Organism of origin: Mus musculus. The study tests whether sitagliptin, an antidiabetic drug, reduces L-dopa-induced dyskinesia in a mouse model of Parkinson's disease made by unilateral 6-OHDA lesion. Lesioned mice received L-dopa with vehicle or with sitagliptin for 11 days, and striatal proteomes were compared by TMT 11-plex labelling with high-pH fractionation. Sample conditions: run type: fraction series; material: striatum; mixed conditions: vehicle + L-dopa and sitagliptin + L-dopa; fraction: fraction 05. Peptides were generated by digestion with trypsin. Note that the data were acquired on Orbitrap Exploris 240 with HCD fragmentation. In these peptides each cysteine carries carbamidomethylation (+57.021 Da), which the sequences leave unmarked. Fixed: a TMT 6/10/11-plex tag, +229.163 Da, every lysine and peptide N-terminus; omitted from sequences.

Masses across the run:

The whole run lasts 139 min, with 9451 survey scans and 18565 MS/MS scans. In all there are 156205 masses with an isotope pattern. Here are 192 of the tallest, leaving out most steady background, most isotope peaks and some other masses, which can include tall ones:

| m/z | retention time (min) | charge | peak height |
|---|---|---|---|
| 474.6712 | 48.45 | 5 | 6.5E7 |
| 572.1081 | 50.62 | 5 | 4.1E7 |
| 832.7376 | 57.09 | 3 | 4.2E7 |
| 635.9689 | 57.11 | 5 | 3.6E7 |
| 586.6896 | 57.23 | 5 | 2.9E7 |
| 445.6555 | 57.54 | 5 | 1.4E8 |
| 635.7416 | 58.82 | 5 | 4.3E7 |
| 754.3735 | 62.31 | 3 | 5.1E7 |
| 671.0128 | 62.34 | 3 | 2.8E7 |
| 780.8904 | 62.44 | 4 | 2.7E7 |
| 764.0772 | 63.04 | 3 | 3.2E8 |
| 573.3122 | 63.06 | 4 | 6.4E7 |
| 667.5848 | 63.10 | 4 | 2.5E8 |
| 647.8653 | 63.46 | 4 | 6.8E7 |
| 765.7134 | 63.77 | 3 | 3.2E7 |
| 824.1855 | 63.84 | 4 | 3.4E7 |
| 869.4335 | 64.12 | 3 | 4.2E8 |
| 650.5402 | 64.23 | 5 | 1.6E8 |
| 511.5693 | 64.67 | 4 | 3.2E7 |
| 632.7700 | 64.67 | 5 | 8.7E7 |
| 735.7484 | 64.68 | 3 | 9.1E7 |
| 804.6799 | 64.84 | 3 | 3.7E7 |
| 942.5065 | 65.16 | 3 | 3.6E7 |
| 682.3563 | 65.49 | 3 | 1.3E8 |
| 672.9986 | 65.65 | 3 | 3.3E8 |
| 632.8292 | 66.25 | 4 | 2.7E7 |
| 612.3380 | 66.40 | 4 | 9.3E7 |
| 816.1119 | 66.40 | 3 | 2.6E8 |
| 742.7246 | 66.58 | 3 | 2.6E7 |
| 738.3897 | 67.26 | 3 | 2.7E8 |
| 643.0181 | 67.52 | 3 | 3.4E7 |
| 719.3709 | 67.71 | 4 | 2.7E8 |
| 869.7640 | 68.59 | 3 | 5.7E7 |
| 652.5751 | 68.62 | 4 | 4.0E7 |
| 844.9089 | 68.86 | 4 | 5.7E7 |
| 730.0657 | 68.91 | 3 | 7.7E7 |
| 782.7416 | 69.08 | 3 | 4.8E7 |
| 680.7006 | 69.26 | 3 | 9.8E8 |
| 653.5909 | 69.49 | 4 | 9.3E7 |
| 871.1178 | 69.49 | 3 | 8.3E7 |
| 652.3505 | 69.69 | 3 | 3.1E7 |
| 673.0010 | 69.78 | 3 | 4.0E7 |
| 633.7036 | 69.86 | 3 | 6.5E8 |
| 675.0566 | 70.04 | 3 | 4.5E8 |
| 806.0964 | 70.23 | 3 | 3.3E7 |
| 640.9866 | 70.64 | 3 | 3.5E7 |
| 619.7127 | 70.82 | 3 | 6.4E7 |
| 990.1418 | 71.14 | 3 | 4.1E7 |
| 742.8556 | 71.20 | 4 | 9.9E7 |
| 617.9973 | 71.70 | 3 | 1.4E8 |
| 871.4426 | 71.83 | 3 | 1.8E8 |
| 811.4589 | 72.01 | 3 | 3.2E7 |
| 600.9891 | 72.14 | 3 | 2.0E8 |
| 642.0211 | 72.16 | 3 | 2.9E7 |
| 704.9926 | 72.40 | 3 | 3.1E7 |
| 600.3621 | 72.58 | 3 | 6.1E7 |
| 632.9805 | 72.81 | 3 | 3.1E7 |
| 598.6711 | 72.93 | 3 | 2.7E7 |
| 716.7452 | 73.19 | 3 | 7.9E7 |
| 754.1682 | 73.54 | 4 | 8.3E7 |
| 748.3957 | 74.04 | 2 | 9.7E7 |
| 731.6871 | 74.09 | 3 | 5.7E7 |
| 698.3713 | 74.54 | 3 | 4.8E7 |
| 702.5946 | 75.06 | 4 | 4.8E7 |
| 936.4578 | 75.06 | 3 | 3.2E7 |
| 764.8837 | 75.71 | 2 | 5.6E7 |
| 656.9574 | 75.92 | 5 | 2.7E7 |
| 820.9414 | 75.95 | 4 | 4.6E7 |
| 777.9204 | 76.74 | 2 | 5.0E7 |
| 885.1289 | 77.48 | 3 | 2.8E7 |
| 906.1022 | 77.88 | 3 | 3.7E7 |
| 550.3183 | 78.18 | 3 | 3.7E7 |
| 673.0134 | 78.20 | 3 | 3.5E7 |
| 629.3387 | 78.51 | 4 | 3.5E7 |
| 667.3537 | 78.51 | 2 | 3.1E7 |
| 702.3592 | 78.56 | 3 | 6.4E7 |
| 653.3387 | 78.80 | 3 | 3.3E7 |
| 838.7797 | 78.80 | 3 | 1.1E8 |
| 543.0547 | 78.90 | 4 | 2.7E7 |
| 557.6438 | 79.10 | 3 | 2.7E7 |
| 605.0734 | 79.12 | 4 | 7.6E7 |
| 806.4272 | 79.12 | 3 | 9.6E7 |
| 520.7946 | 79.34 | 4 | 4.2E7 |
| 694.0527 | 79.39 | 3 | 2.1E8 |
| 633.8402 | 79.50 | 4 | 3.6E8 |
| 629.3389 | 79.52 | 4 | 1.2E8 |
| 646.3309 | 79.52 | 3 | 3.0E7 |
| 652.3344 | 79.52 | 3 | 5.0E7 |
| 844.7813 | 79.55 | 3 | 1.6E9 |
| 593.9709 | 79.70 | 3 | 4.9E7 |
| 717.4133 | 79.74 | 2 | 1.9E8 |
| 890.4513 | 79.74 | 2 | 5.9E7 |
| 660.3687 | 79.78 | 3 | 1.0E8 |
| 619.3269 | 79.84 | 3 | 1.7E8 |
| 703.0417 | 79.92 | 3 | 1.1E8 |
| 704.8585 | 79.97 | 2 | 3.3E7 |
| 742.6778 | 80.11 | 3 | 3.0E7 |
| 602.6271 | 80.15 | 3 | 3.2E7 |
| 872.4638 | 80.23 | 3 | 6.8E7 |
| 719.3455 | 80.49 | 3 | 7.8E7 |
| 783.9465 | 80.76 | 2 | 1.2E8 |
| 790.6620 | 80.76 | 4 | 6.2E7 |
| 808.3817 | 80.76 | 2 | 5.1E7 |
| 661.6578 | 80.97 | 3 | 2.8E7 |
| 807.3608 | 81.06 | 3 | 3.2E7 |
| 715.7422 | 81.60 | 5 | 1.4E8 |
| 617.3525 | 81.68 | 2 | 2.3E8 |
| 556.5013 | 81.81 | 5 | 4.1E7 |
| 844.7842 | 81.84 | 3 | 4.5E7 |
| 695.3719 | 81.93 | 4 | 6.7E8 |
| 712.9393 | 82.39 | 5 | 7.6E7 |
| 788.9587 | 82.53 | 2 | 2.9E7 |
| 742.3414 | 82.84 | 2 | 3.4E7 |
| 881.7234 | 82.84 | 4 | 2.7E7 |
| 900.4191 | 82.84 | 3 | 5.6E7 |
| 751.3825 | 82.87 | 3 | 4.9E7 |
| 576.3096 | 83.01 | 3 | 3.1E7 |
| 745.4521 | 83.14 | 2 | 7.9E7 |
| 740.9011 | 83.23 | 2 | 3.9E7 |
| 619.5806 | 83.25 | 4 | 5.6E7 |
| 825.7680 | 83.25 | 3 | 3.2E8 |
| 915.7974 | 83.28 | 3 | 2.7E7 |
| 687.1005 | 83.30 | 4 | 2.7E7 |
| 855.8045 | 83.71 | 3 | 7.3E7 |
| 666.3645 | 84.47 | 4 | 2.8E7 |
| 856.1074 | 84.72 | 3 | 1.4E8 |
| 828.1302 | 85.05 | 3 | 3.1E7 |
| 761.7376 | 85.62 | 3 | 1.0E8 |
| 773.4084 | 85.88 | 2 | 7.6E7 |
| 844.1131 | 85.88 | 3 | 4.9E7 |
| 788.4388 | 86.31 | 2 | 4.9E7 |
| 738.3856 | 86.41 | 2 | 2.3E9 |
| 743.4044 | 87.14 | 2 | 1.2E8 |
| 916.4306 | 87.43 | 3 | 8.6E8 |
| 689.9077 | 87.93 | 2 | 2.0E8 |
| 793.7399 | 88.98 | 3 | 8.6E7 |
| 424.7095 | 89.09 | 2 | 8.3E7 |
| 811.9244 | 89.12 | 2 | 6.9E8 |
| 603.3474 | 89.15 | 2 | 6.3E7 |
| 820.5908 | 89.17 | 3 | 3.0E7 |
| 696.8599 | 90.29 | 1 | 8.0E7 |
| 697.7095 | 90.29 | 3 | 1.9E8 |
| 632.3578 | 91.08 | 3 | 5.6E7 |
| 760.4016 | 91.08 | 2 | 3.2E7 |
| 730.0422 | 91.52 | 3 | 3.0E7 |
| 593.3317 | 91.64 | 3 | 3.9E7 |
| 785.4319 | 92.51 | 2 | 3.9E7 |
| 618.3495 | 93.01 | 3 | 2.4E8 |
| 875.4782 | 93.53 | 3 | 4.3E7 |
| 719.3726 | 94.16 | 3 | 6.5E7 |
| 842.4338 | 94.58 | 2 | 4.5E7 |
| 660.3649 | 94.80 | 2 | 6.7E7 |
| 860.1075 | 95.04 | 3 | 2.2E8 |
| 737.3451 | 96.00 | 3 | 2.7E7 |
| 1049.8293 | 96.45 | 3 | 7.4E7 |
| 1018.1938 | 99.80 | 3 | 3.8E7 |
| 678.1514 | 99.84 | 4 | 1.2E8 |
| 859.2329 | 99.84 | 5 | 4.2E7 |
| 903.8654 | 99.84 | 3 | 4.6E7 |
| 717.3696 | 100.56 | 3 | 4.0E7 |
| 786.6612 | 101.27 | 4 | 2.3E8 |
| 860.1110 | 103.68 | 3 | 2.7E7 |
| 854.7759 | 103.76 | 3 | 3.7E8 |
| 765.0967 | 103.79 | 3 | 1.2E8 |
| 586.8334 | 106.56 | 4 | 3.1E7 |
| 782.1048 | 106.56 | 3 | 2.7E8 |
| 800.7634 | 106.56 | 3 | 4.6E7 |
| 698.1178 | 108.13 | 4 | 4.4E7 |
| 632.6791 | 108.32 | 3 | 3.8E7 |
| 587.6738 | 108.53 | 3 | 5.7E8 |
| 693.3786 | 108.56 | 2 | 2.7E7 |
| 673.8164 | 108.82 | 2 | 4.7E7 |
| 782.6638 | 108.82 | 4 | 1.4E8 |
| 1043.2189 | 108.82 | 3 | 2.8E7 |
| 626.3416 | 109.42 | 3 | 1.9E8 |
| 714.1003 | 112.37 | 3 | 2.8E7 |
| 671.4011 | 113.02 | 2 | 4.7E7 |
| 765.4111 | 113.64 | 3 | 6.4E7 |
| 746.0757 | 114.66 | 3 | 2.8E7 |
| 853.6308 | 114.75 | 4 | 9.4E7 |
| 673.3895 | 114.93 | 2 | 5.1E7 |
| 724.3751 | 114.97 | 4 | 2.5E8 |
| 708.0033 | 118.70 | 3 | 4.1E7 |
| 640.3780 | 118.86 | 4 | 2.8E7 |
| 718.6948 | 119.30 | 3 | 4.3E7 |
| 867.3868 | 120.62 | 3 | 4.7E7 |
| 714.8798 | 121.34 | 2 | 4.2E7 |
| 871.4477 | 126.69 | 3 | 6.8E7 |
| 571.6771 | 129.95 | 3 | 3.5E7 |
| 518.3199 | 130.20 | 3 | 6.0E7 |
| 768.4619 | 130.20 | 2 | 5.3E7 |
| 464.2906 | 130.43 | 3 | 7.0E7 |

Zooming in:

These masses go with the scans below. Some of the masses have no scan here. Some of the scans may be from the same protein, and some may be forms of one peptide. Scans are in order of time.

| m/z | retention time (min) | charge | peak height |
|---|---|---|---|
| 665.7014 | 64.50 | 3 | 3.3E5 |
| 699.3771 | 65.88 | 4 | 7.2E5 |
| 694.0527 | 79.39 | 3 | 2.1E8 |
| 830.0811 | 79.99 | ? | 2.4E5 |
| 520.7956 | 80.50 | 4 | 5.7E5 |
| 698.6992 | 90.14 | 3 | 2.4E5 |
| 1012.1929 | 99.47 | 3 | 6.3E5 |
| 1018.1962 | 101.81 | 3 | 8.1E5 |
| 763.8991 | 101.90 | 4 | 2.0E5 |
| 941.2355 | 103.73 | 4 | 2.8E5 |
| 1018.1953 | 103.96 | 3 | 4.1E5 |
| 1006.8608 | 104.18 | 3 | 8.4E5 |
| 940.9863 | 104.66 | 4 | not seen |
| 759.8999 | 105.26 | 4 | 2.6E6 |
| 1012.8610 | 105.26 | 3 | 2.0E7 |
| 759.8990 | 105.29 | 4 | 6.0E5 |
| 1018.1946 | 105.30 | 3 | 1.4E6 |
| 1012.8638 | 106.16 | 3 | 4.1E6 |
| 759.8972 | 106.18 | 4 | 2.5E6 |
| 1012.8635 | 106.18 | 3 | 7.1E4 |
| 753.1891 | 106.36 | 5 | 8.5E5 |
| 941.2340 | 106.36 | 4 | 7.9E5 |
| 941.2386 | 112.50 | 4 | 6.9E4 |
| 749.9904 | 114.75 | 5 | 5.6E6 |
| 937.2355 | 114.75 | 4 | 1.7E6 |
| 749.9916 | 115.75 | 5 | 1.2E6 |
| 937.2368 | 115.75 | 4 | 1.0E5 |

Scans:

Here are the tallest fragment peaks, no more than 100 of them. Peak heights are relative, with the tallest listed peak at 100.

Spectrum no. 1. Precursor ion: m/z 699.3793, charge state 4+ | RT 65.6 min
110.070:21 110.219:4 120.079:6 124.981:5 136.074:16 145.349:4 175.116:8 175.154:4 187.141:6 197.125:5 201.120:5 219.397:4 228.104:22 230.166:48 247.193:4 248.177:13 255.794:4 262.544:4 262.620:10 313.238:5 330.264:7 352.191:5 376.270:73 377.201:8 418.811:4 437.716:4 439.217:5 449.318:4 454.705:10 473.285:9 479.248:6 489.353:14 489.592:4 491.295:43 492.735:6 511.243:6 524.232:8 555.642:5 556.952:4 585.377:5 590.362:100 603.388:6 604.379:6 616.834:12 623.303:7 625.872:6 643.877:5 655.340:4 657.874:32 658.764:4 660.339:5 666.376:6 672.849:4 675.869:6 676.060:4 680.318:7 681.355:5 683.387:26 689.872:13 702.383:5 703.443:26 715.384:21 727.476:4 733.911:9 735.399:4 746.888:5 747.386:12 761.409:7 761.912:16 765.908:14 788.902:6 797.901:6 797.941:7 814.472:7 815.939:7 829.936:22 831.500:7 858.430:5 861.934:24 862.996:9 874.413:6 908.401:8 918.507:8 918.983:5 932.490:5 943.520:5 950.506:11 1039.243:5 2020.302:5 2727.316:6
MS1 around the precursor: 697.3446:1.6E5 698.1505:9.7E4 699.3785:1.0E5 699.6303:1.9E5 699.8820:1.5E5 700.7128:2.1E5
Shortlist:
1) M[Oxidation]M[Oxidation]VGNNLKDTQLQQIVDK: 0.99
Source protein: Calcineurin subunit B type 1 (Ppp3r1, Q63810)
Marked peaks: 590.362 y3; 376.270 y1; 230.166 tag ion; 491.295 y2; 703.443 y4; 861.934 b11^2+; 689.872 b8^2+; 747.386 b9^2+; 473.285 y2-18; 524.232 b2; 908.401 b6; 377.201 b1; 623.303 b3; 680.318 b4; 831.500 y5; 814.472 y5-17; 788.902 b10-18^2+; 797.901 b10^2+; 702.383 internal KDTQ; 681.355 b8-17^2+

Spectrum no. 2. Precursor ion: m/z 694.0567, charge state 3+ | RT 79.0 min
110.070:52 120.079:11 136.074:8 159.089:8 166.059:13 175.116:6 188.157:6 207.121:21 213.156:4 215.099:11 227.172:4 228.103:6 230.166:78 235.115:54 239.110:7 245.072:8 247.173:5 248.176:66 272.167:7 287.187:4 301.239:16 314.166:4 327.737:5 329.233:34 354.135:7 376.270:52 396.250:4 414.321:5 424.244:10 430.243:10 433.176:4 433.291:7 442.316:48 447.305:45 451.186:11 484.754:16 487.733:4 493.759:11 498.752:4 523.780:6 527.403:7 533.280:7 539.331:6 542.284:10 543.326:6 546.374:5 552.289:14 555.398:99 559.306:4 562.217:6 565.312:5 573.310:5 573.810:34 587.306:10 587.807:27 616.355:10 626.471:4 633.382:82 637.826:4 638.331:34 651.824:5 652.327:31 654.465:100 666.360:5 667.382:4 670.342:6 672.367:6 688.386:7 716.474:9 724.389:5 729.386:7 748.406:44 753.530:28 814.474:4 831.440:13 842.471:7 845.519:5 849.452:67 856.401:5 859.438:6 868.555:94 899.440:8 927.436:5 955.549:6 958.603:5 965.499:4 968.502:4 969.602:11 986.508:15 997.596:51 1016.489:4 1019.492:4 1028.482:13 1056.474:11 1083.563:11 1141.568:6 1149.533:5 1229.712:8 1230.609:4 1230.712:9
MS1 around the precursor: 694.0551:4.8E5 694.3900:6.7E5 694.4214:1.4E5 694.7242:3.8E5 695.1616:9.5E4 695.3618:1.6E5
Shortlist:
1) VLLVVDEPHTDWAK: 0.99
Source protein: Synapsin-2 (Syn2, Q64332)
Marked peaks: 654.465 b4; 555.398 b3; 868.555 b6; 633.382 y3; 230.166 tag ion; 849.452 y5; 235.115 internal PH; 110.070 immonium H; 376.270 y1; 997.596 b7; 442.316 b2; 447.305 y2; 748.406 y4; 329.233 b1; 753.530 b5; 207.121 internal PH-28; 301.239 a1; 484.754 y6-18^2+; 986.508 y6; 831.440 y5-18; 215.099 internal VD; 1083.563 y7; 493.759 y6^2+; 451.186 internal PHTD; 969.602 a7; 542.284 y7^2+; 616.355 b9^2+; 245.072 internal DE; 159.089 immonium W; 688.386 p-17^3+; 533.280 y7-18^2+; 354.135 internal HTD; 527.403 a3; 239.110 internal HT; 414.321 a2; 724.389 b11^2+; 968.502 y6-18; 314.166 internal VVD; 227.172 internal LL; 213.156 internal LV; 626.471 a4

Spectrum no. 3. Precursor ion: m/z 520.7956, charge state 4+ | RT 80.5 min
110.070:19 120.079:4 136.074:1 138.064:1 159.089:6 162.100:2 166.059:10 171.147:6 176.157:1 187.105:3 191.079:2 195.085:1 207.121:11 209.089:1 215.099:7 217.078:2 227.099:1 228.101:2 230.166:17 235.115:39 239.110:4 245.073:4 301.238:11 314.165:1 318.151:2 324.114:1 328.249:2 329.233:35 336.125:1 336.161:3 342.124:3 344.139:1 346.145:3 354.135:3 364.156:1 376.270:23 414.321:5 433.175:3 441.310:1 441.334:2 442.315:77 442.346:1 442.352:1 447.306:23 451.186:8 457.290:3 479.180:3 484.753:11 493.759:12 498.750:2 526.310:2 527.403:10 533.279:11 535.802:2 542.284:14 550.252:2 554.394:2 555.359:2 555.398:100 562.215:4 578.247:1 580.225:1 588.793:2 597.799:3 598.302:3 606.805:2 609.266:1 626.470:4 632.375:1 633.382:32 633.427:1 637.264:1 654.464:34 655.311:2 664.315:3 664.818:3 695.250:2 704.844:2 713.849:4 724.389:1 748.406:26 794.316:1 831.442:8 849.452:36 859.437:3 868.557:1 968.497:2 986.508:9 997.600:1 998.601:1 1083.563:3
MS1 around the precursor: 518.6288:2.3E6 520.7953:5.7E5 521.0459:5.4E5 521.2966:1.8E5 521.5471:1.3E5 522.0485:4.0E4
The same neutral mass as scan 2, in a different charge state, but 2 min later. Recurring here: scan 2's y2, y3, y4, y5, y6, y6^2+, y7 and y7^2+.
Shortlist:
1) VLLVVDEPHTDWAK: 0.99
Source protein: Synapsin-2 (Syn2, Q64332)
Marked peaks: 555.398 b3; 442.315 b2; 235.115 internal PH; 849.452 y5; 329.233 b1; 654.464 b4; 633.382 y3; 748.406 y4; 447.306 y2; 376.270 y1; 110.070 immonium H; 230.166 tag ion; 542.284 y7^2+; 493.759 y6^2+; 207.121 internal PH-28; 484.753 y6-18^2+; 301.238 a1; 533.279 y7-18^2+; 527.403 a3; 986.508 y6; 831.442 y5-18; 451.186 internal PHTD; 215.099 internal VD; 159.089 immonium W; 414.321 a2; 245.073 internal DE; 239.110 internal HT; 713.849 y10^2+; 626.470 a4; 664.818 y9^2+ M+1; 664.315 y9^2+; 479.180 internal DEPH; 342.124 internal DEP; 336.161 internal PHT; 354.135 internal HTD; 346.145 internal EPH-18; 187.105 internal VD-28; 598.302 y8-18^2+ M+1; 1083.563 y7; 597.799 y8-18^2+; 217.078 internal TD; 655.311 y9-18^2+; 968.497 y6-18; 704.844 y10-18^2+; 318.151 internal PHT-18; 606.805 y8^2+; 868.557 b6; 998.601 b7 M+1; 997.600 b7; 364.156 internal EPH; 724.389 b11^2+; 209.089 internal EP-18; 336.125 internal HTD-18; 637.264 internal PHTDW; 227.099 internal EP; 324.114 internal DEP-18; 314.165 internal VVD; 344.139 internal VDE

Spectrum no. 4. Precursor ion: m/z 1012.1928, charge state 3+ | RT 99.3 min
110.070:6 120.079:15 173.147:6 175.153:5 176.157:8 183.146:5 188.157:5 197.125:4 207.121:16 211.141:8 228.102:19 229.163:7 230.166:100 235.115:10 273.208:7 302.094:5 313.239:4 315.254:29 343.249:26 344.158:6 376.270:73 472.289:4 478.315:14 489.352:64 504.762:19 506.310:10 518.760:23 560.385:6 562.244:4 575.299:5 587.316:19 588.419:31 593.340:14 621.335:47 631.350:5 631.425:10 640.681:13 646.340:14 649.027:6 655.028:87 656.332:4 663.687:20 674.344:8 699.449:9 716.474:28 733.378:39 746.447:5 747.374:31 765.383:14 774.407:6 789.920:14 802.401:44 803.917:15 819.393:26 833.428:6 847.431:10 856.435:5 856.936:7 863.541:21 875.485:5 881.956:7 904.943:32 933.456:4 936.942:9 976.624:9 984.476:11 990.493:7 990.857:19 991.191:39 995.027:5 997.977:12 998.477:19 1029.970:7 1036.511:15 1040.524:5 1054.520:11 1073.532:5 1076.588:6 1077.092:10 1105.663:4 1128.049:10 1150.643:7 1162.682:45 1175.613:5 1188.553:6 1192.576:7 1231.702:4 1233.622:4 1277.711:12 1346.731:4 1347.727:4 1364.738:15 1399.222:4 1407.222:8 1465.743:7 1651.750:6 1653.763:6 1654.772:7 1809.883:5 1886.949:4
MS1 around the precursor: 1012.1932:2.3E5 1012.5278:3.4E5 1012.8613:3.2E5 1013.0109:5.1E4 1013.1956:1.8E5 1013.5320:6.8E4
Shortlist:
1) IYDM[Oxidation]DKDGYISN[Ammonia-loss]GELFQVLK: 0.70
Source protein: Calcineurin subunit B type 1 (Ppp3r1, Q63810), if the peptide is right
Marked peaks: 230.166 tag ion; 376.270 y1; 489.352 y2; 621.335 b3; 1162.682 y8; 991.191 p-64^3+ M+1; 588.419 y3; 315.254 a1; 716.474 y4; 343.249 b1; 819.393 b5-64; 863.541 y5; 990.857 p-64^3+; 120.079 immonium F; 478.315 a2; 593.340 a3; 506.310 b2; 1077.092 y15^2+ M+1; 976.624 y6; 699.449 y4-17; 936.942 b12^2+; 1029.970 b14^2+; 1076.588 y15^2+; 1105.663 y7; 1347.727 y10 M+1; 1346.731 y10

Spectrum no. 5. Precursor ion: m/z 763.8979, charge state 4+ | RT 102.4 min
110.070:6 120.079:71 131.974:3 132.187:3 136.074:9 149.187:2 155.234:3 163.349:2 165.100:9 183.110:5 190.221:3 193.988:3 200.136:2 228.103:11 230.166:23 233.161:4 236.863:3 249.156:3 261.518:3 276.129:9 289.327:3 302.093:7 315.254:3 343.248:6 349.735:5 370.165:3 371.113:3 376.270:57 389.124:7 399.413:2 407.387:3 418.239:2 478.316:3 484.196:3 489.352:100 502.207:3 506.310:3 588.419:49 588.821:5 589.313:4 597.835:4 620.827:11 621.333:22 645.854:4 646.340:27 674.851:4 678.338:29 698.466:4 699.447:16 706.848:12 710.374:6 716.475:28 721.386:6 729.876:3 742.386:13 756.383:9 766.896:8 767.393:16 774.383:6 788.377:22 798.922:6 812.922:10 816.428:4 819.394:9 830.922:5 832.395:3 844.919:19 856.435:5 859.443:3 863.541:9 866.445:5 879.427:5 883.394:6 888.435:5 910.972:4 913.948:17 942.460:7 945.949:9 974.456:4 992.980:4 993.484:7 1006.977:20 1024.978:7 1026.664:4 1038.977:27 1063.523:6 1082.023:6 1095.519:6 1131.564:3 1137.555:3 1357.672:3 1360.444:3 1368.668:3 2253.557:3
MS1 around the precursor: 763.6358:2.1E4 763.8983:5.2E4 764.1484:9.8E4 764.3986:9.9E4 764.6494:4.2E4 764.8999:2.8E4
Shortlist:
1) IYDM[Oxidation]DKDGYISN[Deamidated]GELFQVLK: 0.98
Source protein: Calcineurin subunit B type 1 (Ppp3r1, Q63810)
Marked peaks: 489.352 y2; 120.079 immonium F; 376.270 y1; 588.419 y3; 678.338 b7^2+; 716.475 y4; 1038.977 b14^2+; 230.166 tag ion; 621.333 b3; 788.377 b9^2+; 844.919 b10^2+; 699.447 y4-17; 706.848 b8^2+; 620.827 b6^2+; 863.541 y5; 276.129 internal FQ; 136.074 immonium Y; 819.394 b5-64; 945.949 b12^2+; 302.093 internal N[Deamidated]GE; 389.124 internal SN[Deamidated]GE; 883.394 b5; 1095.519 b15^2+; 343.248 b1; 879.427 b11-18^2+; 888.435 b11^2+; 974.456 b13^2+; 698.466 y4-18; 315.254 a1; 478.316 a2; 506.310 b2

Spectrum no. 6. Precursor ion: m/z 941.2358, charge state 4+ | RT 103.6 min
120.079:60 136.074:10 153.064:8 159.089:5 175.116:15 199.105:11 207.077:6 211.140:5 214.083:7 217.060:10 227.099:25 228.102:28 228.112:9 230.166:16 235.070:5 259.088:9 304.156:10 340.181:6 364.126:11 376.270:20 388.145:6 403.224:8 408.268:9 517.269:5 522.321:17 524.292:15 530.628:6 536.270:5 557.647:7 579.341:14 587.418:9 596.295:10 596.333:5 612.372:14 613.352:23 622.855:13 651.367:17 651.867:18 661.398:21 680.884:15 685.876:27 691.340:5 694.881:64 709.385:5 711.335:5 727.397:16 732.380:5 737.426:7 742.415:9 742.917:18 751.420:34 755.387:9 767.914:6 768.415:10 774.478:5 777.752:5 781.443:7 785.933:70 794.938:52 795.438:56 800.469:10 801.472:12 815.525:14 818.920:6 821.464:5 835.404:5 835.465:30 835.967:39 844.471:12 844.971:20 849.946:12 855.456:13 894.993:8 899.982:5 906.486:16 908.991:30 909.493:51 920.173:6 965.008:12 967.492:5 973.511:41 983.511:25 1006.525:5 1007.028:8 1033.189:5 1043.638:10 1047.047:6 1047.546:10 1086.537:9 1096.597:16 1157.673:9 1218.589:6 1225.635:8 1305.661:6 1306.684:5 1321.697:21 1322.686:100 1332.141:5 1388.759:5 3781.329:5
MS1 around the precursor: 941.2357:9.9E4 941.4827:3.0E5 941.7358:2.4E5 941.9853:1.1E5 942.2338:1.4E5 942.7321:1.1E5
Shortlist:
1) KLDLDNSGSLSVEEFM[Oxidation]SLPELQQNPLVQ[Deamidated]R: 0.99
Source protein: Calcineurin subunit B type 1 (Ppp3r1, Q63810)
Marked peaks: 1322.686 y11; 785.933 b11-18^2+; 694.881 b9^2+; 120.079 immonium F; 795.438 b11^2+ M+1; 794.938 b11^2+; 909.493 b13^2+ M+1; 973.511 b14^2+; 835.967 b12-17^2+; 751.420 b10^2+; 835.465 b12-18^2+; 908.991 b13^2+; 685.876 b9-18^2+; 227.099 internal PE; 983.511 y8; 613.352 y5; 844.971 b12^2+ M+1; 651.867 b8^2+ M+1; 651.367 b8^2+; 522.321 b5^2+; 1096.597 y9; 230.166 tag ion; 727.397 y6; 175.116 y1; 579.341 b6^2+; 815.525 b3; 855.456 y7; 622.855 b7^2+; 844.471 b12^2+; 965.008 b14-17^2+; 199.105 internal PE-28; 1047.546 b15^2+ M+1; 1043.638 b5; 217.060 internal M[Oxidation]S-18; 304.156 y2; 596.295 internal PELQQ; 742.415 b10-18^2+; 408.268 b3^2+; 587.418 b1; 259.088 internal EE; 1157.673 b6; 1225.635 y10; 403.224 y3; 1305.661 y11-17; 207.077 internal M[Oxidation]S-28; 1047.047 b15^2+; 340.181 internal LPE; 1388.759 b9; 596.333 y5-17; 211.140 internal LP; 709.385 y12-18^2+; 899.982 b13-18^2+; 235.070 internal M[Oxidation]S

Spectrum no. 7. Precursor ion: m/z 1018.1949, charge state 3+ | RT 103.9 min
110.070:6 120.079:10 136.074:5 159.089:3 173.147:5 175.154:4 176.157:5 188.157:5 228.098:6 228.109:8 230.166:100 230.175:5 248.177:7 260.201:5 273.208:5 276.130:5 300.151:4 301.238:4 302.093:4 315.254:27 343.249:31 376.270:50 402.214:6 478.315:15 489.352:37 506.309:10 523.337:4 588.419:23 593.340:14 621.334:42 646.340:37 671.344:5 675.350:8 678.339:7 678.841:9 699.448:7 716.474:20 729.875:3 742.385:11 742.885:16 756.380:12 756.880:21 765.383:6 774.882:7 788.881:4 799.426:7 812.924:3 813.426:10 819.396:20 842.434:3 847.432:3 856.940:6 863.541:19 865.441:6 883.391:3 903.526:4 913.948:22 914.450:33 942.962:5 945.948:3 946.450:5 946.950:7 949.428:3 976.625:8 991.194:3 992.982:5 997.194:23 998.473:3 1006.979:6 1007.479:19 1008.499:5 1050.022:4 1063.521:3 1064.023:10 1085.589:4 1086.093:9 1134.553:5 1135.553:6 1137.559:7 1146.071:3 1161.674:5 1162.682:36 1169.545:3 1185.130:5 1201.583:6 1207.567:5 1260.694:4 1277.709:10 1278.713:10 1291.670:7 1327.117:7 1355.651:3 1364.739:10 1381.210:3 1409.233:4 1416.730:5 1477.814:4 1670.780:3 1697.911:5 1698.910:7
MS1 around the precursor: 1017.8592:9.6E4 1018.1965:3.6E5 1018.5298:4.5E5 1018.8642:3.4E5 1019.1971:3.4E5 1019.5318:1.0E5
Same neutral mass as scan 5, in a different charge state, but 2 min later. The peaks in common include scan 5's b5, b7^2+, b12^2+, y1, y2, y3, y4 and y5.
Shortlist:
1) IYDM[Oxidation]DKDGYISN[Deamidated]GELFQVLK: 0.99
Source protein: Calcineurin subunit B type 1 (Ppp3r1, Q63810)
Marked peaks: 230.166 tag ion; 376.270 y1; 621.334 b3; 489.352 y2; 1162.682 y8; 343.249 b1; 315.254 a1; 588.419 y3; 819.396 b5-64; 716.474 y4; 863.541 y5; 478.315 a2; 593.340 a3; 506.309 b2; 1364.739 y10; 120.079 immonium F; 1278.713 y9 M+1; 1277.709 y9; 678.841 b7^2+ M+1; 976.625 y6; 1291.670 b7-64; 946.950 b12^2+ M+2; 699.448 y4-17; 678.339 b7^2+; 1698.910 y13 M+1; 946.450 b12^2+ M+1; 136.074 immonium Y; 1697.911 y13; 1477.814 y11; 300.151 internal GEL; 1085.589 y15^2+; 302.093 internal N[Deamidated]GE; 1260.694 y9-17; 883.391 b5; 945.948 b12^2+

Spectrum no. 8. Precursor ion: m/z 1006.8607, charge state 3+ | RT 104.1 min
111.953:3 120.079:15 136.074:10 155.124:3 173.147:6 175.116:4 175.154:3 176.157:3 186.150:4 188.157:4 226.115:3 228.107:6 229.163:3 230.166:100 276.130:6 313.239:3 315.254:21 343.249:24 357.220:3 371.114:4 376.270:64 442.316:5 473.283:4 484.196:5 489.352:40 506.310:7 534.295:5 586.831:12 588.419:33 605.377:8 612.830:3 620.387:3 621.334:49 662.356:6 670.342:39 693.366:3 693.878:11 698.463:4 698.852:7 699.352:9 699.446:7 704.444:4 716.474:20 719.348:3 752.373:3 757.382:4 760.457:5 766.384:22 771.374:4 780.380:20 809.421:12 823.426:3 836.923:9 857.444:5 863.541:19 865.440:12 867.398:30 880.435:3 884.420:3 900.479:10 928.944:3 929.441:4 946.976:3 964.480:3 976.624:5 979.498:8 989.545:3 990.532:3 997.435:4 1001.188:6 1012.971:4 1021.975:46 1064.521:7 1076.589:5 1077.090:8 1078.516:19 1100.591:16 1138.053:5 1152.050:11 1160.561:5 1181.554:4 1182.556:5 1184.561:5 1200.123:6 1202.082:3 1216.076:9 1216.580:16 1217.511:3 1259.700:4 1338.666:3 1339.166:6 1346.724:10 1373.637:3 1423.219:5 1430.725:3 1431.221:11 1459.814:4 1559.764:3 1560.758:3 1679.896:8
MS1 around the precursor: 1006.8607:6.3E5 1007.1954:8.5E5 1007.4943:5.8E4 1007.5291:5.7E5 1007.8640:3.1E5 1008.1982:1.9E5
Against scan 5, the neutral mass is about 34.00 Da lighter. Shared peaks include that scan's b1, b2, b3, y1, y2, y3, y4 and y5. Shifted by that mass, divided by the ion's charge: scan 5's b12^2+ to 928.944, b14^2+ to 1021.975, b15^2+ to 1078.516.
Shortlist:
1) IYDMDKDGYISN[Ammonia-loss]GELFQVLK: 0.75
Source protein: Calcineurin subunit B type 1 (Ppp3r1, Q63810), if the peptide is right
Marked peaks: 230.166 tag ion; 376.270 y1; 621.334 b3; 1021.975 b14^2+; 489.352 y2; 670.342 b7^2+; 588.419 y3; 867.398 b5; 343.249 b1; 315.254 a1; 780.380 b9^2+; 716.474 y4; 863.541 y5; 1078.516 b15^2+; 1216.580 b17^2+ M+1; 120.079 immonium F; 1152.050 b16^2+; 1346.724 y10; 136.074 immonium Y; 699.352 b8^2+ M+1; 836.923 b10^2+; 1216.076 b17^2+; 1077.090 y15^2+ M+1; 1679.896 y13; 506.310 b2; 699.446 y4-17; 698.852 b8^2+; 276.130 internal FQ; 1001.188 p-17^3+; 1339.166 y19^2+ M+1; 1076.589 y15^2+; 976.624 y6; 1459.814 y11; 929.441 b12^2+ M+1; 473.283 internal DK; 1012.971 b14-18^2+; 698.463 y4-18; 371.114 internal SN[Ammonia-loss]GE; 1259.700 y9; 771.374 b9-18^2+; 928.944 b12^2+; 1560.758 b9 M+1; 1338.666 y19^2+; 752.373 b4; 880.435 b11^2+; 612.830 b6^2+; 1559.764 b9; 719.348 internal DMDK; 693.366 internal KDGY

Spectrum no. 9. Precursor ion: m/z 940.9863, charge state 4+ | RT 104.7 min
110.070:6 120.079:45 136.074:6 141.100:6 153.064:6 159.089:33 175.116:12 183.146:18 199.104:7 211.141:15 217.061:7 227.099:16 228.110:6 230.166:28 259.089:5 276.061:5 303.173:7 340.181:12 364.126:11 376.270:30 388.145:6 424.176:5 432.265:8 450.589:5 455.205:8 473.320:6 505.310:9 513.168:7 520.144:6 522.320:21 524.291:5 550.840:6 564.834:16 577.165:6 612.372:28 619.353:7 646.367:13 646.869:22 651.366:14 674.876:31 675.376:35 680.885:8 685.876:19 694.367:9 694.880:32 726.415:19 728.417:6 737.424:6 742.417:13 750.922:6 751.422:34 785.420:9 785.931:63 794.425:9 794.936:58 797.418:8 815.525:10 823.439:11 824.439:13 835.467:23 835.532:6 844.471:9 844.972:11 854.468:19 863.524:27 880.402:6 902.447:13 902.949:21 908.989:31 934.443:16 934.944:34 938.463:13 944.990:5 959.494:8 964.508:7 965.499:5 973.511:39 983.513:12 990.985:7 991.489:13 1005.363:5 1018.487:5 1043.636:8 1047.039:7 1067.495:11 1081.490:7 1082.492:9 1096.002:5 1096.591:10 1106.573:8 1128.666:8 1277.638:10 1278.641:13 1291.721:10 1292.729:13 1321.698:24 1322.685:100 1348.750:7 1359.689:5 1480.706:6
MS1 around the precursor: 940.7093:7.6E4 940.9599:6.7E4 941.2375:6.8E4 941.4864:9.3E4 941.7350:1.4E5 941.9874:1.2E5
Relative to scan 6, the neutral mass is about 1.00 Da lighter. Shared peaks include that scan's b9^2+, b10^2+, b11^2+, b12^2+, b13^2+, b14^2+, b15^2+ and y1. Shifted by that mass: that scan's y6 to 726.415, y7 to 854.468, y11 to 1321.698.
Shortlist:
1) KLDLDNSGSLSVEEFM[Oxidation]SLPELQQNPLVQR: 0.99
Source protein: Calcineurin subunit B type 1 (Ppp3r1, Q63810)
Marked peaks: 785.931 b11-18^2+; 794.936 b11^2+; 120.079 immonium F; 973.511 b14^2+; 751.422 b10^2+; 694.880 b9^2+; 908.989 b13^2+; 612.372 y5; 230.166 tag ion; 1321.698 y11; 835.467 b12-18^2+; 522.320 b5^2+; 726.415 y6; 685.876 b9-18^2+; 854.468 y7; 651.366 b8^2+; 742.417 b10-18^2+; 340.181 internal LPE; 175.116 y1; 844.972 b12^2+ M+1; 815.525 b3; 844.471 b12^2+; 1043.636 b5; 1047.039 b15^2+; 303.173 y2; 964.508 b14-18^2+; 965.499 y8-17
Likely also present: FKEPPAYGPM[Oxidation]CDILWSDPLEDFGNEK/4 at m/z 940.46, with 376.270 y1; 505.310 y2; 619.353 y3; 823.439 y5; 863.524 b3; 938.463 y6; 1128.666 b6; 1277.638 y9; 1291.721 b7; 1348.750 b8

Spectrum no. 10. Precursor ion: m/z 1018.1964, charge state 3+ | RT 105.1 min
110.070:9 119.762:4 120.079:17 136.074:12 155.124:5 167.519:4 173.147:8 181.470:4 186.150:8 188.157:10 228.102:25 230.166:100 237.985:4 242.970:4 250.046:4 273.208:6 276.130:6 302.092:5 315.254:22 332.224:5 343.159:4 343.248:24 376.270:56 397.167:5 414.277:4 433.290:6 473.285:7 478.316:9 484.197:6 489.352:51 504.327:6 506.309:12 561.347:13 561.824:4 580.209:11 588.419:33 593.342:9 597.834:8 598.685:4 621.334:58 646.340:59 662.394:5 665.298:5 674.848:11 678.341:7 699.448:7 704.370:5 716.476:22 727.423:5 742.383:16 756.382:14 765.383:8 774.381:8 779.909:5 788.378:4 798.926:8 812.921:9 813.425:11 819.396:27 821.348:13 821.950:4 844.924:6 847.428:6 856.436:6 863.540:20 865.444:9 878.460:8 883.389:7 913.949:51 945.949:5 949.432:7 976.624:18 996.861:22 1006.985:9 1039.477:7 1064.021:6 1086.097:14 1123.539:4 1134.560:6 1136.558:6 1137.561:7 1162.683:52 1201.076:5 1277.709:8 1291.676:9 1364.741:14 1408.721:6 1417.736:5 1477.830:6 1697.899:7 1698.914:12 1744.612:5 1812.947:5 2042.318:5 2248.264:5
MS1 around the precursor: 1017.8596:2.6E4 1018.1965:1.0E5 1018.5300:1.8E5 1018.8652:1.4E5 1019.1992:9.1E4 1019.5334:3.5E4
The same precursor as scan 7. The peaks in common include that scan's y4, y5, y6, y8, y9, y10, y11 and y13.
Shortlist:
1) IYDM[Oxidation]DKDGYISN[Deamidated]GELFQVLK: 0.99
Source protein: Calcineurin subunit B type 1 (Ppp3r1, Q63810)
Marked peaks: 230.166 tag ion; 621.334 b3; 376.270 y1; 1162.683 y8; 489.352 y2; 588.419 y3; 819.396 b5-64; 343.248 b1; 315.254 a1; 996.861 p-64^3+; 716.476 y4; 863.540 y5; 976.624 y6; 120.079 immonium F; 1364.741 y10; 506.309 b2; 1698.914 y13 M+1; 136.074 immonium Y; 478.316 a2; 1291.676 b7-64; 593.342 a3; 1277.709 y9; 473.285 internal DK; 678.341 b7^2+; 1697.899 y13; 883.389 b5; 699.448 y4-17; 276.130 internal FQ; 1477.830 y11; 844.924 b10^2+; 945.949 b12^2+; 704.370 b4-64; 302.092 internal N[Deamidated]GE; 788.378 b9^2+

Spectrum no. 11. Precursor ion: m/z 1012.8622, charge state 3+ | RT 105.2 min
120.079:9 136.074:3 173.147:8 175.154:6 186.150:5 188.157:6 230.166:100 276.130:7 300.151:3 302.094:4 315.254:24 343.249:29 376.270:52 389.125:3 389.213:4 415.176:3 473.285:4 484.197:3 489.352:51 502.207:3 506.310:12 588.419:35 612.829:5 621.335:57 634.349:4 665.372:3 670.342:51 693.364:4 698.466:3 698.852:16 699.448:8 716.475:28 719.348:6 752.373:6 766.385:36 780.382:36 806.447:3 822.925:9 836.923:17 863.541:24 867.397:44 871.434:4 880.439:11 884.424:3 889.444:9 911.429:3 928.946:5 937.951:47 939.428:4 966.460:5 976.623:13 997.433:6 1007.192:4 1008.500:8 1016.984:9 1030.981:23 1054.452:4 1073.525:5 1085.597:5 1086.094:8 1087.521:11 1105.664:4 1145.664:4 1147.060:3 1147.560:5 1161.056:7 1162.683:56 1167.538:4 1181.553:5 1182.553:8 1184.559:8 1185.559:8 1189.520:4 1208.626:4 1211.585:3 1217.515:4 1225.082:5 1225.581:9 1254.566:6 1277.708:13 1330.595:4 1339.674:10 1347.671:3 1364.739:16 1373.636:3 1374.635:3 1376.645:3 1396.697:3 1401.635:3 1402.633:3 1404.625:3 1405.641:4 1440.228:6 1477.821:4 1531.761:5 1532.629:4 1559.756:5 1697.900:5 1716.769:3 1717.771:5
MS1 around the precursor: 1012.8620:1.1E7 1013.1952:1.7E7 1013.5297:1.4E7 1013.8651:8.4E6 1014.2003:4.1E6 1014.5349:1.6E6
Compared with scan 5, the neutral mass is about 16.00 Da lighter. Recurring here: that scan's b1, b2, b3, y1, y2, y3, y4 and y5. Shifted by that mass, divided by the ion's charge: that scan's b5 to 867.397, b6^2+ to 612.829, b7^2+ to 670.342, b8^2+ to 698.852, b9^2+ to 780.382.
Shortlist:
1) IYDMDKDGYISN[Deamidated]GELFQVLK: 0.99
Source protein: Calcineurin subunit B type 1 (Ppp3r1, Q63810)
Marked peaks: 230.166 tag ion; 621.335 b3; 1162.683 y8; 376.270 y1; 489.352 y2; 670.342 b7^2+; 937.951 b12^2+; 867.397 b5; 780.382 b9^2+; 588.419 y3; 343.249 b1; 716.475 y4; 315.254 a1; 863.541 y5; 1030.981 b14^2+; 836.923 b10^2+; 1364.739 y10; 698.852 b8^2+; 1277.708 y9; 976.623 y6; 506.310 b2; 880.439 b11^2+; 1087.521 b15^2+; 1339.674 b7; 120.079 immonium F; 1225.581 b17^2+ M+1; 1086.094 y15^2+ M+1; 699.448 y4-17; 276.130 internal FQ; 1161.056 b16^2+; 719.348 internal DMDK; 752.373 b4; 966.460 b13^2+; 1225.082 b17^2+; 612.829 b6^2+; 1697.900 y13; 1085.597 y15^2+; 1559.756 b9; 1531.761 a9; 928.946 b12-18^2+; 1477.821 y11; 473.285 internal DK; 871.434 b11-18^2+; 1007.192 p-17^3+; 302.094 internal N[Deamidated]GE; 1208.626 y17^2+; 389.213 internal LFQ; 1145.664 y8-17; 1105.664 y7; 693.364 internal KDGY; 136.074 immonium Y; 300.151 internal GEL; 389.125 internal SN[Deamidated]GE; 415.176 internal N[Deamidated]GEL; 1396.697 b8; 698.466 y4-18; 1347.671 y19^2+

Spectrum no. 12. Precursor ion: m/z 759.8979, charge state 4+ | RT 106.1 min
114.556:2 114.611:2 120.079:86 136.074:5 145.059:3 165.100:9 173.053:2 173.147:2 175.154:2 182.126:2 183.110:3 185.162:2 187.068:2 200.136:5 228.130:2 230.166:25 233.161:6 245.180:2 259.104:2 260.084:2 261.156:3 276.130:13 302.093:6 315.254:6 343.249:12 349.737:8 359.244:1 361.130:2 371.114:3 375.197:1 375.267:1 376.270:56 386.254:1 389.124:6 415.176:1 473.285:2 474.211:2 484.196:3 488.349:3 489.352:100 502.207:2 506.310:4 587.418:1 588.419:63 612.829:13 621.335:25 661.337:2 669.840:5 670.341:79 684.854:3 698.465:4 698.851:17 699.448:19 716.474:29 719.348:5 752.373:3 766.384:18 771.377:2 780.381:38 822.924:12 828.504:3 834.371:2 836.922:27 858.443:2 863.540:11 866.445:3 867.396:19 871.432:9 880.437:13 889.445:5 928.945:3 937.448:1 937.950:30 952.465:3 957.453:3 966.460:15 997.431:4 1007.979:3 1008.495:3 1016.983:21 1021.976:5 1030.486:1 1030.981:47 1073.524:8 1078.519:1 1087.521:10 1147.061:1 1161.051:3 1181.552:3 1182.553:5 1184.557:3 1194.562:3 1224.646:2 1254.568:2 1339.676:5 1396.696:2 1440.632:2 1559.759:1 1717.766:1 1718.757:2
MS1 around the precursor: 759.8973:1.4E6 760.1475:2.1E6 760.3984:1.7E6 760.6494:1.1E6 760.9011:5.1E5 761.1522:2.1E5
Same neutral mass as scan 11, in a different charge state. Shared peaks include that scan's b14^2+, b15^2+, b16^2+, y1, y2, y3, y4 and y5.
Shortlist:
1) IYDMDKDGYISN[Deamidated]GELFQVLK: 0.98
Source protein: Calcineurin subunit B type 1 (Ppp3r1, Q63810)
Marked peaks: 489.352 y2; 120.079 immonium F; 670.341 b7^2+; 588.419 y3; 376.270 y1; 1030.981 b14^2+; 780.381 b9^2+; 937.950 b12^2+; 716.474 y4; 836.922 b10^2+; 621.335 b3; 230.166 tag ion; 867.396 b5; 699.448 y4-17; 698.851 b8^2+; 966.460 b13^2+; 612.829 b6^2+; 880.437 b11^2+; 276.130 internal FQ; 343.249 b1; 863.540 y5; 1087.521 b15^2+; 871.432 b11-18^2+; 302.093 internal N[Deamidated]GE; 233.161 internal LF-28; 315.254 a1; 389.124 internal SN[Deamidated]GE; 1339.676 b7; 136.074 immonium Y; 1021.976 b14-18^2+; 200.136 internal QV-28; 719.348 internal DMDK; 506.310 b2; 698.465 y4-18; 928.945 b12-18^2+; 752.373 b4; 145.059 internal DG-28; 261.156 internal LF; 957.453 b13-18^2+; 1161.051 b16^2+; 260.084 internal SN[Deamidated]G; 473.285 internal DK; 1224.646 b6; 187.068 internal GE; 228.130 internal QV; 173.053 internal DG; 661.337 b7-18^2+; 771.377 b9-18^2+; 245.180 y2^2+; 1396.696 b8; 375.197 internal FQV; 1559.759 b9; 415.176 internal N[Deamidated]GEL; 1078.519 b15-18^2+; 359.244 y1-17

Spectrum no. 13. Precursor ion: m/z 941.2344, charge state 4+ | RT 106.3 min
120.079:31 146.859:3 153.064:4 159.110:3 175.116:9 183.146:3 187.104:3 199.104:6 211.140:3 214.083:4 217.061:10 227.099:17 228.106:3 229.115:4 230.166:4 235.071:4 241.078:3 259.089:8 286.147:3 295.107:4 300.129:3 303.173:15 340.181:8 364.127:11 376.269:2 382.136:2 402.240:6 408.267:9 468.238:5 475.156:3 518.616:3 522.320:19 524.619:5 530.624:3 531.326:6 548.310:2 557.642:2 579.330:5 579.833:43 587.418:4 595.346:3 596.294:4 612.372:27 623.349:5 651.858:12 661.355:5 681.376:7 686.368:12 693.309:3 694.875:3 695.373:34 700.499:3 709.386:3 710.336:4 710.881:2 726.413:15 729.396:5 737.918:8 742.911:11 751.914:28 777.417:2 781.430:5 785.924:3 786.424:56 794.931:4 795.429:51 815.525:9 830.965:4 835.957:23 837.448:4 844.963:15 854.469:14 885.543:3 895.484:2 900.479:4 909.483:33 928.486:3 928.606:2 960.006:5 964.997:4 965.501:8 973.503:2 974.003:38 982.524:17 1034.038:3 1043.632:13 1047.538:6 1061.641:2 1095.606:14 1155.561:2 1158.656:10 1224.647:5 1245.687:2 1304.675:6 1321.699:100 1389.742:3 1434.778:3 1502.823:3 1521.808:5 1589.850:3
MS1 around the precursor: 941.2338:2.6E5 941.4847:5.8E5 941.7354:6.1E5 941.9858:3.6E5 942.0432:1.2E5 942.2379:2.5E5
The same precursor as scan 6, but 3 min later. A modification may sit on another residue here, which would move the fragments between the two sites. Shared peaks include that scan's b1, b3, b3^2+, b5, b5^2+ and y1.
Shortlist:
1) KLDLDN[Deamidated]SGSLSVEEFM[Oxidation]SLPELQQNPLVQR: 0.99
Source protein: Calcineurin subunit B type 1 (Ppp3r1, Q63810)
Marked peaks: 1321.699 y11; 786.424 b11-18^2+; 795.429 b11^2+; 579.833 b6^2+; 974.003 b14^2+; 695.373 b9^2+; 909.483 b13^2+; 120.079 immonium F; 751.914 b10^2+; 612.372 y5; 835.957 b12-18^2+; 522.320 b5^2+; 227.099 internal PE; 982.524 y8; 726.413 y6; 844.963 b12^2+; 303.173 y2; 1095.606 y9; 854.469 y7; 1043.632 b5; 651.858 b8^2+; 686.368 b9-18^2+; 364.127 internal FM[Oxidation]S-18; 742.911 b10-18^2+; 1158.656 b6; 217.061 internal M[Oxidation]S-18; 815.525 b3; 175.116 y1; 408.267 b3^2+; 259.089 internal EE; 340.181 internal LPE; 965.501 y8-17; 199.104 internal PE-28; 1047.538 b15^2+; 1304.675 y11-17; 402.240 y3; 1224.647 y10; 1521.808 y13; 623.349 b7^2+; 661.355 y11^2+; 468.238 internal PELQ; 230.166 tag ion; 587.418 b1; 596.294 internal PELQQ; 295.107 internal FM[Oxidation]; 710.336 internal PELQQN; 837.448 y7-17; 235.071 internal M[Oxidation]S; 229.115 internal LD; 900.479 b13-18^2+; 964.997 b14-18^2+; 595.346 y5-17; 709.386 y6-17; 286.147 y2-17; 1434.778 y12; 700.499 b2; 241.078 internal EE-18; 187.104 internal SV; 211.140 internal LP; 183.146 internal LP-28; 1589.850 b11; 1502.823 b10; 1389.742 b9; 159.110 internal SV-28; 382.136 internal FM[Oxidation]S; 1245.687 b7; 548.310 y9^2+; 1155.561 b17-18^2+; 928.606 b4

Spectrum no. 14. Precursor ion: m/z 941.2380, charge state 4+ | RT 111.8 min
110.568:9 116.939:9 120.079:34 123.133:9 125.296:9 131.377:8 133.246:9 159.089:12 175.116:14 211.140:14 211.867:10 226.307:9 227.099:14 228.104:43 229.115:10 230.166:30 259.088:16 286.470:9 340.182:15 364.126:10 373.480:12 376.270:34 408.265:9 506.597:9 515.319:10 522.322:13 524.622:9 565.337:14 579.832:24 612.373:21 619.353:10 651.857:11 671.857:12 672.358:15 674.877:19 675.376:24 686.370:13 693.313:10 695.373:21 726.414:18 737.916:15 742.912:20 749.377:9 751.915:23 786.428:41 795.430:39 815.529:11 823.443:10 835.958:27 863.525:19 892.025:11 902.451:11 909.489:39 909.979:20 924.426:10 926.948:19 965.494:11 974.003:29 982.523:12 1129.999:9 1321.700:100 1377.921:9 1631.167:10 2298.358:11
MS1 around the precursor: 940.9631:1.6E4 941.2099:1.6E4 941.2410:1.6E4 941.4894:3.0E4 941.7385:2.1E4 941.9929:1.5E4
The same precursor as scan 6, but 8 min later. A modification may sit on another residue here, which would move the fragments between the two sites. Shared peaks include scan 6's b3, b3^2+, b5^2+ and y1.
Shortlist:
1) KLDLDN[Deamidated]SGSLSVEEFM[Oxidation]SLPELQQNPLVQR: 0.98
Source protein: Calcineurin subunit B type 1 (Ppp3r1, Q63810)
Marked peaks: 1321.700 y11; 786.428 b11-18^2+; 795.430 b11^2+; 909.489 b13^2+; 120.079 immonium F; 230.166 tag ion; 974.003 b14^2+; 835.958 b12-18^2+; 579.832 b6^2+; 751.915 b10^2+; 612.373 y5; 695.373 b9^2+; 742.912 b10-18^2+; 726.414 y6; 259.088 internal EE; 340.182 internal LPE; 175.116 y1; 211.140 internal LP; 227.099 internal PE; 522.322 b5^2+; 686.370 b9-18^2+; 982.523 y8; 651.857 b8^2+; 815.529 b3; 965.494 b14-17^2+; 515.319 y4; 229.115 internal LD; 408.265 b3^2+

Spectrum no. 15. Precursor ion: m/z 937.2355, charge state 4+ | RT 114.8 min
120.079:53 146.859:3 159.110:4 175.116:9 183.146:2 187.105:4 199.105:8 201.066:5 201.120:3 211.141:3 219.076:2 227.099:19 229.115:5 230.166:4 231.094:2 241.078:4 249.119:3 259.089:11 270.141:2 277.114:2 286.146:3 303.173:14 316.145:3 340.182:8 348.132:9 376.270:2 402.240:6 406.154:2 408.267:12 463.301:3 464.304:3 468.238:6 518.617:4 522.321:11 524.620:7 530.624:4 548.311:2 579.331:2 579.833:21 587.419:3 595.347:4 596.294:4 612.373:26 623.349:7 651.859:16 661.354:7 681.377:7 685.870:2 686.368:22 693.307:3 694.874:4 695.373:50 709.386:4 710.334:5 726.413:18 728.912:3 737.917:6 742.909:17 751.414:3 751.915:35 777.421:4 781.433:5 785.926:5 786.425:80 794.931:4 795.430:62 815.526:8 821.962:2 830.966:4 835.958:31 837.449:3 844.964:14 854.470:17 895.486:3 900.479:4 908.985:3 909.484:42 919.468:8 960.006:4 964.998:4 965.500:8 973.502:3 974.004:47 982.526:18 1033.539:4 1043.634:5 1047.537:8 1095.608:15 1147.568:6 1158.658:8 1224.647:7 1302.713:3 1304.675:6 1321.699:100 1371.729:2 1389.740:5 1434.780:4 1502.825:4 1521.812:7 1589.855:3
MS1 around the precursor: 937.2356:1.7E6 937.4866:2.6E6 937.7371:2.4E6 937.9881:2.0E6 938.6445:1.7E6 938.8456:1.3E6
Against scan 13, this peptide measures about 16.00 Da lighter. Shared peaks include scan 13's y8, y9, y9^2+, y10, y11, y11^2+, y12 and y13.
Shortlist:
1) KLDLDN[Deamidated]SGSLSVEEFMSLPELQQNPLVQR: 0.99
Source protein: Calcineurin subunit B type 1 (Ppp3r1, Q63810)
Marked peaks: 1321.699 y11; 786.425 b11-18^2+; 795.430 b11^2+; 120.079 immonium F; 695.373 b9^2+; 974.004 b14^2+; 909.484 b13^2+; 751.915 b10^2+; 835.958 b12-18^2+; 612.373 y5; 686.368 b9-18^2+; 579.833 b6^2+; 227.099 internal PE; 726.413 y6; 982.526 y8; 742.909 b10-18^2+; 854.470 y7; 651.859 b8^2+; 1095.608 y9; 844.964 b12^2+; 303.173 y2; 408.267 b3^2+; 522.321 b5^2+; 259.089 internal EE; 175.116 y1; 199.105 internal PE-28; 340.182 internal LPE; 815.526 b3; 965.500 y8-17; 1158.658 b6; 1047.537 b15^2+; 1521.812 y13; 623.349 b7^2+; 661.354 y11^2+; 1224.647 y10; 1304.675 y11-17; 402.240 y3; 468.238 internal PELQ; 1147.568 b17-18^2+; 229.115 internal LD; 1389.740 b9; 201.066 internal MS-18; 710.334 internal PELQQN; 1043.634 b5; 596.294 internal PELQQ; 159.110 internal SV-28; 230.166 tag ion; 709.386 y6-17; 241.078 internal EE-18; 595.347 y5-17; 1434.780 y12; 1502.825 b10; 187.105 internal SV; 837.449 y7-17; 211.141 internal LP; 316.145 internal SVE; 1589.855 b11; 587.419 b1; 249.119 internal EF-28; 286.146 y2-17; 1302.713 b8; 201.120 internal SL; 277.114 internal EF; 219.076 internal MS; 548.311 y9^2+; 1371.729 b9-18; 231.094 internal EE-28; 183.146 internal LP-28; 406.154 internal EEF

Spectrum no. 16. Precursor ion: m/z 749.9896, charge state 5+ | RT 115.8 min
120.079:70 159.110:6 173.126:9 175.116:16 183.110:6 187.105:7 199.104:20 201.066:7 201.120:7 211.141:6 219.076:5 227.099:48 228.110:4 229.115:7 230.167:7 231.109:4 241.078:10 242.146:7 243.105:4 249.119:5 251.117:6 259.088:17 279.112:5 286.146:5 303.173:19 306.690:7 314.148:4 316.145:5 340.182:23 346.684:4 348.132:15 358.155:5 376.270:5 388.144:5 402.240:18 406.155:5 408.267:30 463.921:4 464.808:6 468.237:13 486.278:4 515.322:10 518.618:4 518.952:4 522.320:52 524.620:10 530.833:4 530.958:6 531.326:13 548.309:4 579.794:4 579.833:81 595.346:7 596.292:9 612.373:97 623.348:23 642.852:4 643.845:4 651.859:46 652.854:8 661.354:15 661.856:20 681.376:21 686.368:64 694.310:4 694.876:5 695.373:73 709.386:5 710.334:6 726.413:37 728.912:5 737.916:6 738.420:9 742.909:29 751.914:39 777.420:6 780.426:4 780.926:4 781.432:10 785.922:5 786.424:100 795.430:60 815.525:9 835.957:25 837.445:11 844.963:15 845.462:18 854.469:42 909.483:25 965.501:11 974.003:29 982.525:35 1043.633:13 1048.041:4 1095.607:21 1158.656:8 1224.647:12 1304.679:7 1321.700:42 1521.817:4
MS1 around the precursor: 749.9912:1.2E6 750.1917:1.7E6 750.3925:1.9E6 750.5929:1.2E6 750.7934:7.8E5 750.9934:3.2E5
Same neutral mass as scan 15, in a different charge state. Shared peaks include scan 15's y7, y8, y9, y9^2+, y10, y11, y11^2+ and y13.
Shortlist:
1) KLDLDN[Deamidated]SGSLSVEEFMSLPELQQNPLVQR: 0.99
Source protein: Calcineurin subunit B type 1 (Ppp3r1, Q63810)
Marked peaks: 786.424 b11-18^2+; 612.373 y5; 579.833 b6^2+; 695.373 b9^2+; 120.079 immonium F; 686.368 b9-18^2+; 795.430 b11^2+; 522.320 b5^2+; 227.099 internal PE; 651.859 b8^2+; 854.469 y7; 1321.700 y11; 751.914 b10^2+; 726.413 y6; 982.525 y8; 408.267 b3^2+; 974.003 b14^2+; 742.909 b10-18^2+; 909.483 b13^2+; 835.957 b12-18^2+; 623.348 b7^2+; 340.182 internal LPE; 1095.607 y9; 661.856 y11^2+ M+1; 199.104 internal PE-28; 303.173 y2; 845.462 b12^2+ M+1; 402.240 y3; 259.088 internal EE; 175.116 y1; 661.354 y11^2+; 844.963 b12^2+; 468.237 internal PELQ; 1043.633 b5; 1224.647 y10; 837.445 y7-17; 965.501 y8-17; 515.322 y4; 241.078 internal EE-18; 596.292 internal PELQQ; 815.525 b3; 173.126 internal SL-28; 1158.656 b6; 230.167 tag ion; 187.105 internal SV; 1304.679 y11-17; 595.346 y5-17; 201.066 internal MS-18; 229.115 internal LD; 201.120 internal SL; 242.146 internal LQ; 306.690 y5^2+; 211.141 internal LP; 464.808 b4^2+; 251.117 internal FM-28; 183.110 internal SL-18; 159.110 internal SV-28; 710.334 internal PELQQN; 388.144 internal EEF-18; 709.386 y6-17; 279.112 internal FM; 286.146 y2-17; 316.145 internal SVE; 406.155 internal EEF; 219.076 internal MS; 358.155 internal VEE; 1521.817 y13; 548.309 y9^2+; 642.852 b8-18^2+; 243.105 internal QN

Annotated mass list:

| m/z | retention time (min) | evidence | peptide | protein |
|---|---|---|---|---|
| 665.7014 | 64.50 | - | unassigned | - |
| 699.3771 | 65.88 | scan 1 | M[Oxidation]M[Oxidation]VGNNLKDTQLQQIVDK | Ppp3r1 |
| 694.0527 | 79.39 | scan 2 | VLLVVDEPHTDWAK | Syn2 |
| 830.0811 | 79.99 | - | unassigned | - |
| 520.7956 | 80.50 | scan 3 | VLLVVDEPHTDWAK | Syn2 |
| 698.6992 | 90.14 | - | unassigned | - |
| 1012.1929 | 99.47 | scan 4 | IYDM[Oxidation]DKDGYISN[Ammonia-loss]GELFQVLK (uncertain) | Ppp3r1, if the peptide is right |
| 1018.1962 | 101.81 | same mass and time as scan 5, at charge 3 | IYDM[Oxidation]DKDGYISN[Deamidated]GELFQVLK | Ppp3r1 |
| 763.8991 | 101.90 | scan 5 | IYDM[Oxidation]DKDGYISN[Deamidated]GELFQVLK | Ppp3r1 |
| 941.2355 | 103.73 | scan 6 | KLDLDNSGSLSVEEFM[Oxidation]SLPELQQNPLVQ[Deamidated]R | Ppp3r1 |
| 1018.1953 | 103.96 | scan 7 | IYDM[Oxidation]DKDGYISN[Deamidated]GELFQVLK | Ppp3r1 |
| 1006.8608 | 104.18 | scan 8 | IYDMDKDGYISN[Ammonia-loss]GELFQVLK (uncertain) | Ppp3r1, if the peptide is right |
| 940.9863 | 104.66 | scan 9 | KLDLDNSGSLSVEEFM[Oxidation]SLPELQQNPLVQR | Ppp3r1 |
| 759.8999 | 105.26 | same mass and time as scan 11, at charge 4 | IYDMDKDGYISN[Deamidated]GELFQVLK | Ppp3r1 |
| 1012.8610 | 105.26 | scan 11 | IYDMDKDGYISN[Deamidated]GELFQVLK | Ppp3r1 |
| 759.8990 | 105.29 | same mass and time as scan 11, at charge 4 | IYDMDKDGYISN[Deamidated]GELFQVLK | Ppp3r1 |
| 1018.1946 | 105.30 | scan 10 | IYDM[Oxidation]DKDGYISN[Deamidated]GELFQVLK | Ppp3r1 |
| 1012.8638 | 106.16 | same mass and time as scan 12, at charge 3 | IYDMDKDGYISN[Deamidated]GELFQVLK | Ppp3r1 |
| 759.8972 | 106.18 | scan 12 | IYDMDKDGYISN[Deamidated]GELFQVLK | Ppp3r1 |
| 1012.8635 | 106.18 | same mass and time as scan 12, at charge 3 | IYDMDKDGYISN[Deamidated]GELFQVLK | Ppp3r1 |
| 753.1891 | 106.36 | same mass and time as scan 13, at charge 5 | KLDLDN[Deamidated]SGSLSVEEFM[Oxidation]SLPELQQNPLVQR | Ppp3r1 |
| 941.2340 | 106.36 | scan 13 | KLDLDN[Deamidated]SGSLSVEEFM[Oxidation]SLPELQQNPLVQR | Ppp3r1 |
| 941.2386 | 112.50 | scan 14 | KLDLDN[Deamidated]SGSLSVEEFM[Oxidation]SLPELQQNPLVQR | Ppp3r1 |
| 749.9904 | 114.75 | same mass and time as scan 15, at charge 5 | KLDLDN[Deamidated]SGSLSVEEFMSLPELQQNPLVQR | Ppp3r1 |
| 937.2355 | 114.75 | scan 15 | KLDLDN[Deamidated]SGSLSVEEFMSLPELQQNPLVQR | Ppp3r1 |
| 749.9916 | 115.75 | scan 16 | KLDLDN[Deamidated]SGSLSVEEFMSLPELQQNPLVQR | Ppp3r1 |
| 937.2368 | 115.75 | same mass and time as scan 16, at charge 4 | KLDLDN[Deamidated]SGSLSVEEFMSLPELQQNPLVQR | Ppp3r1 |

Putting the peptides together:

- Scans 1, 5, 6, 7, 9, 10, 11, 12, 13, 14, 15 and 16: 3 peptides of Calcineurin subunit B type 1 (Ppp3r1, Q63810). These scans cover residues 29-57 and 98-135 of its 170 residues. Scans 4 and 8 may belong here too.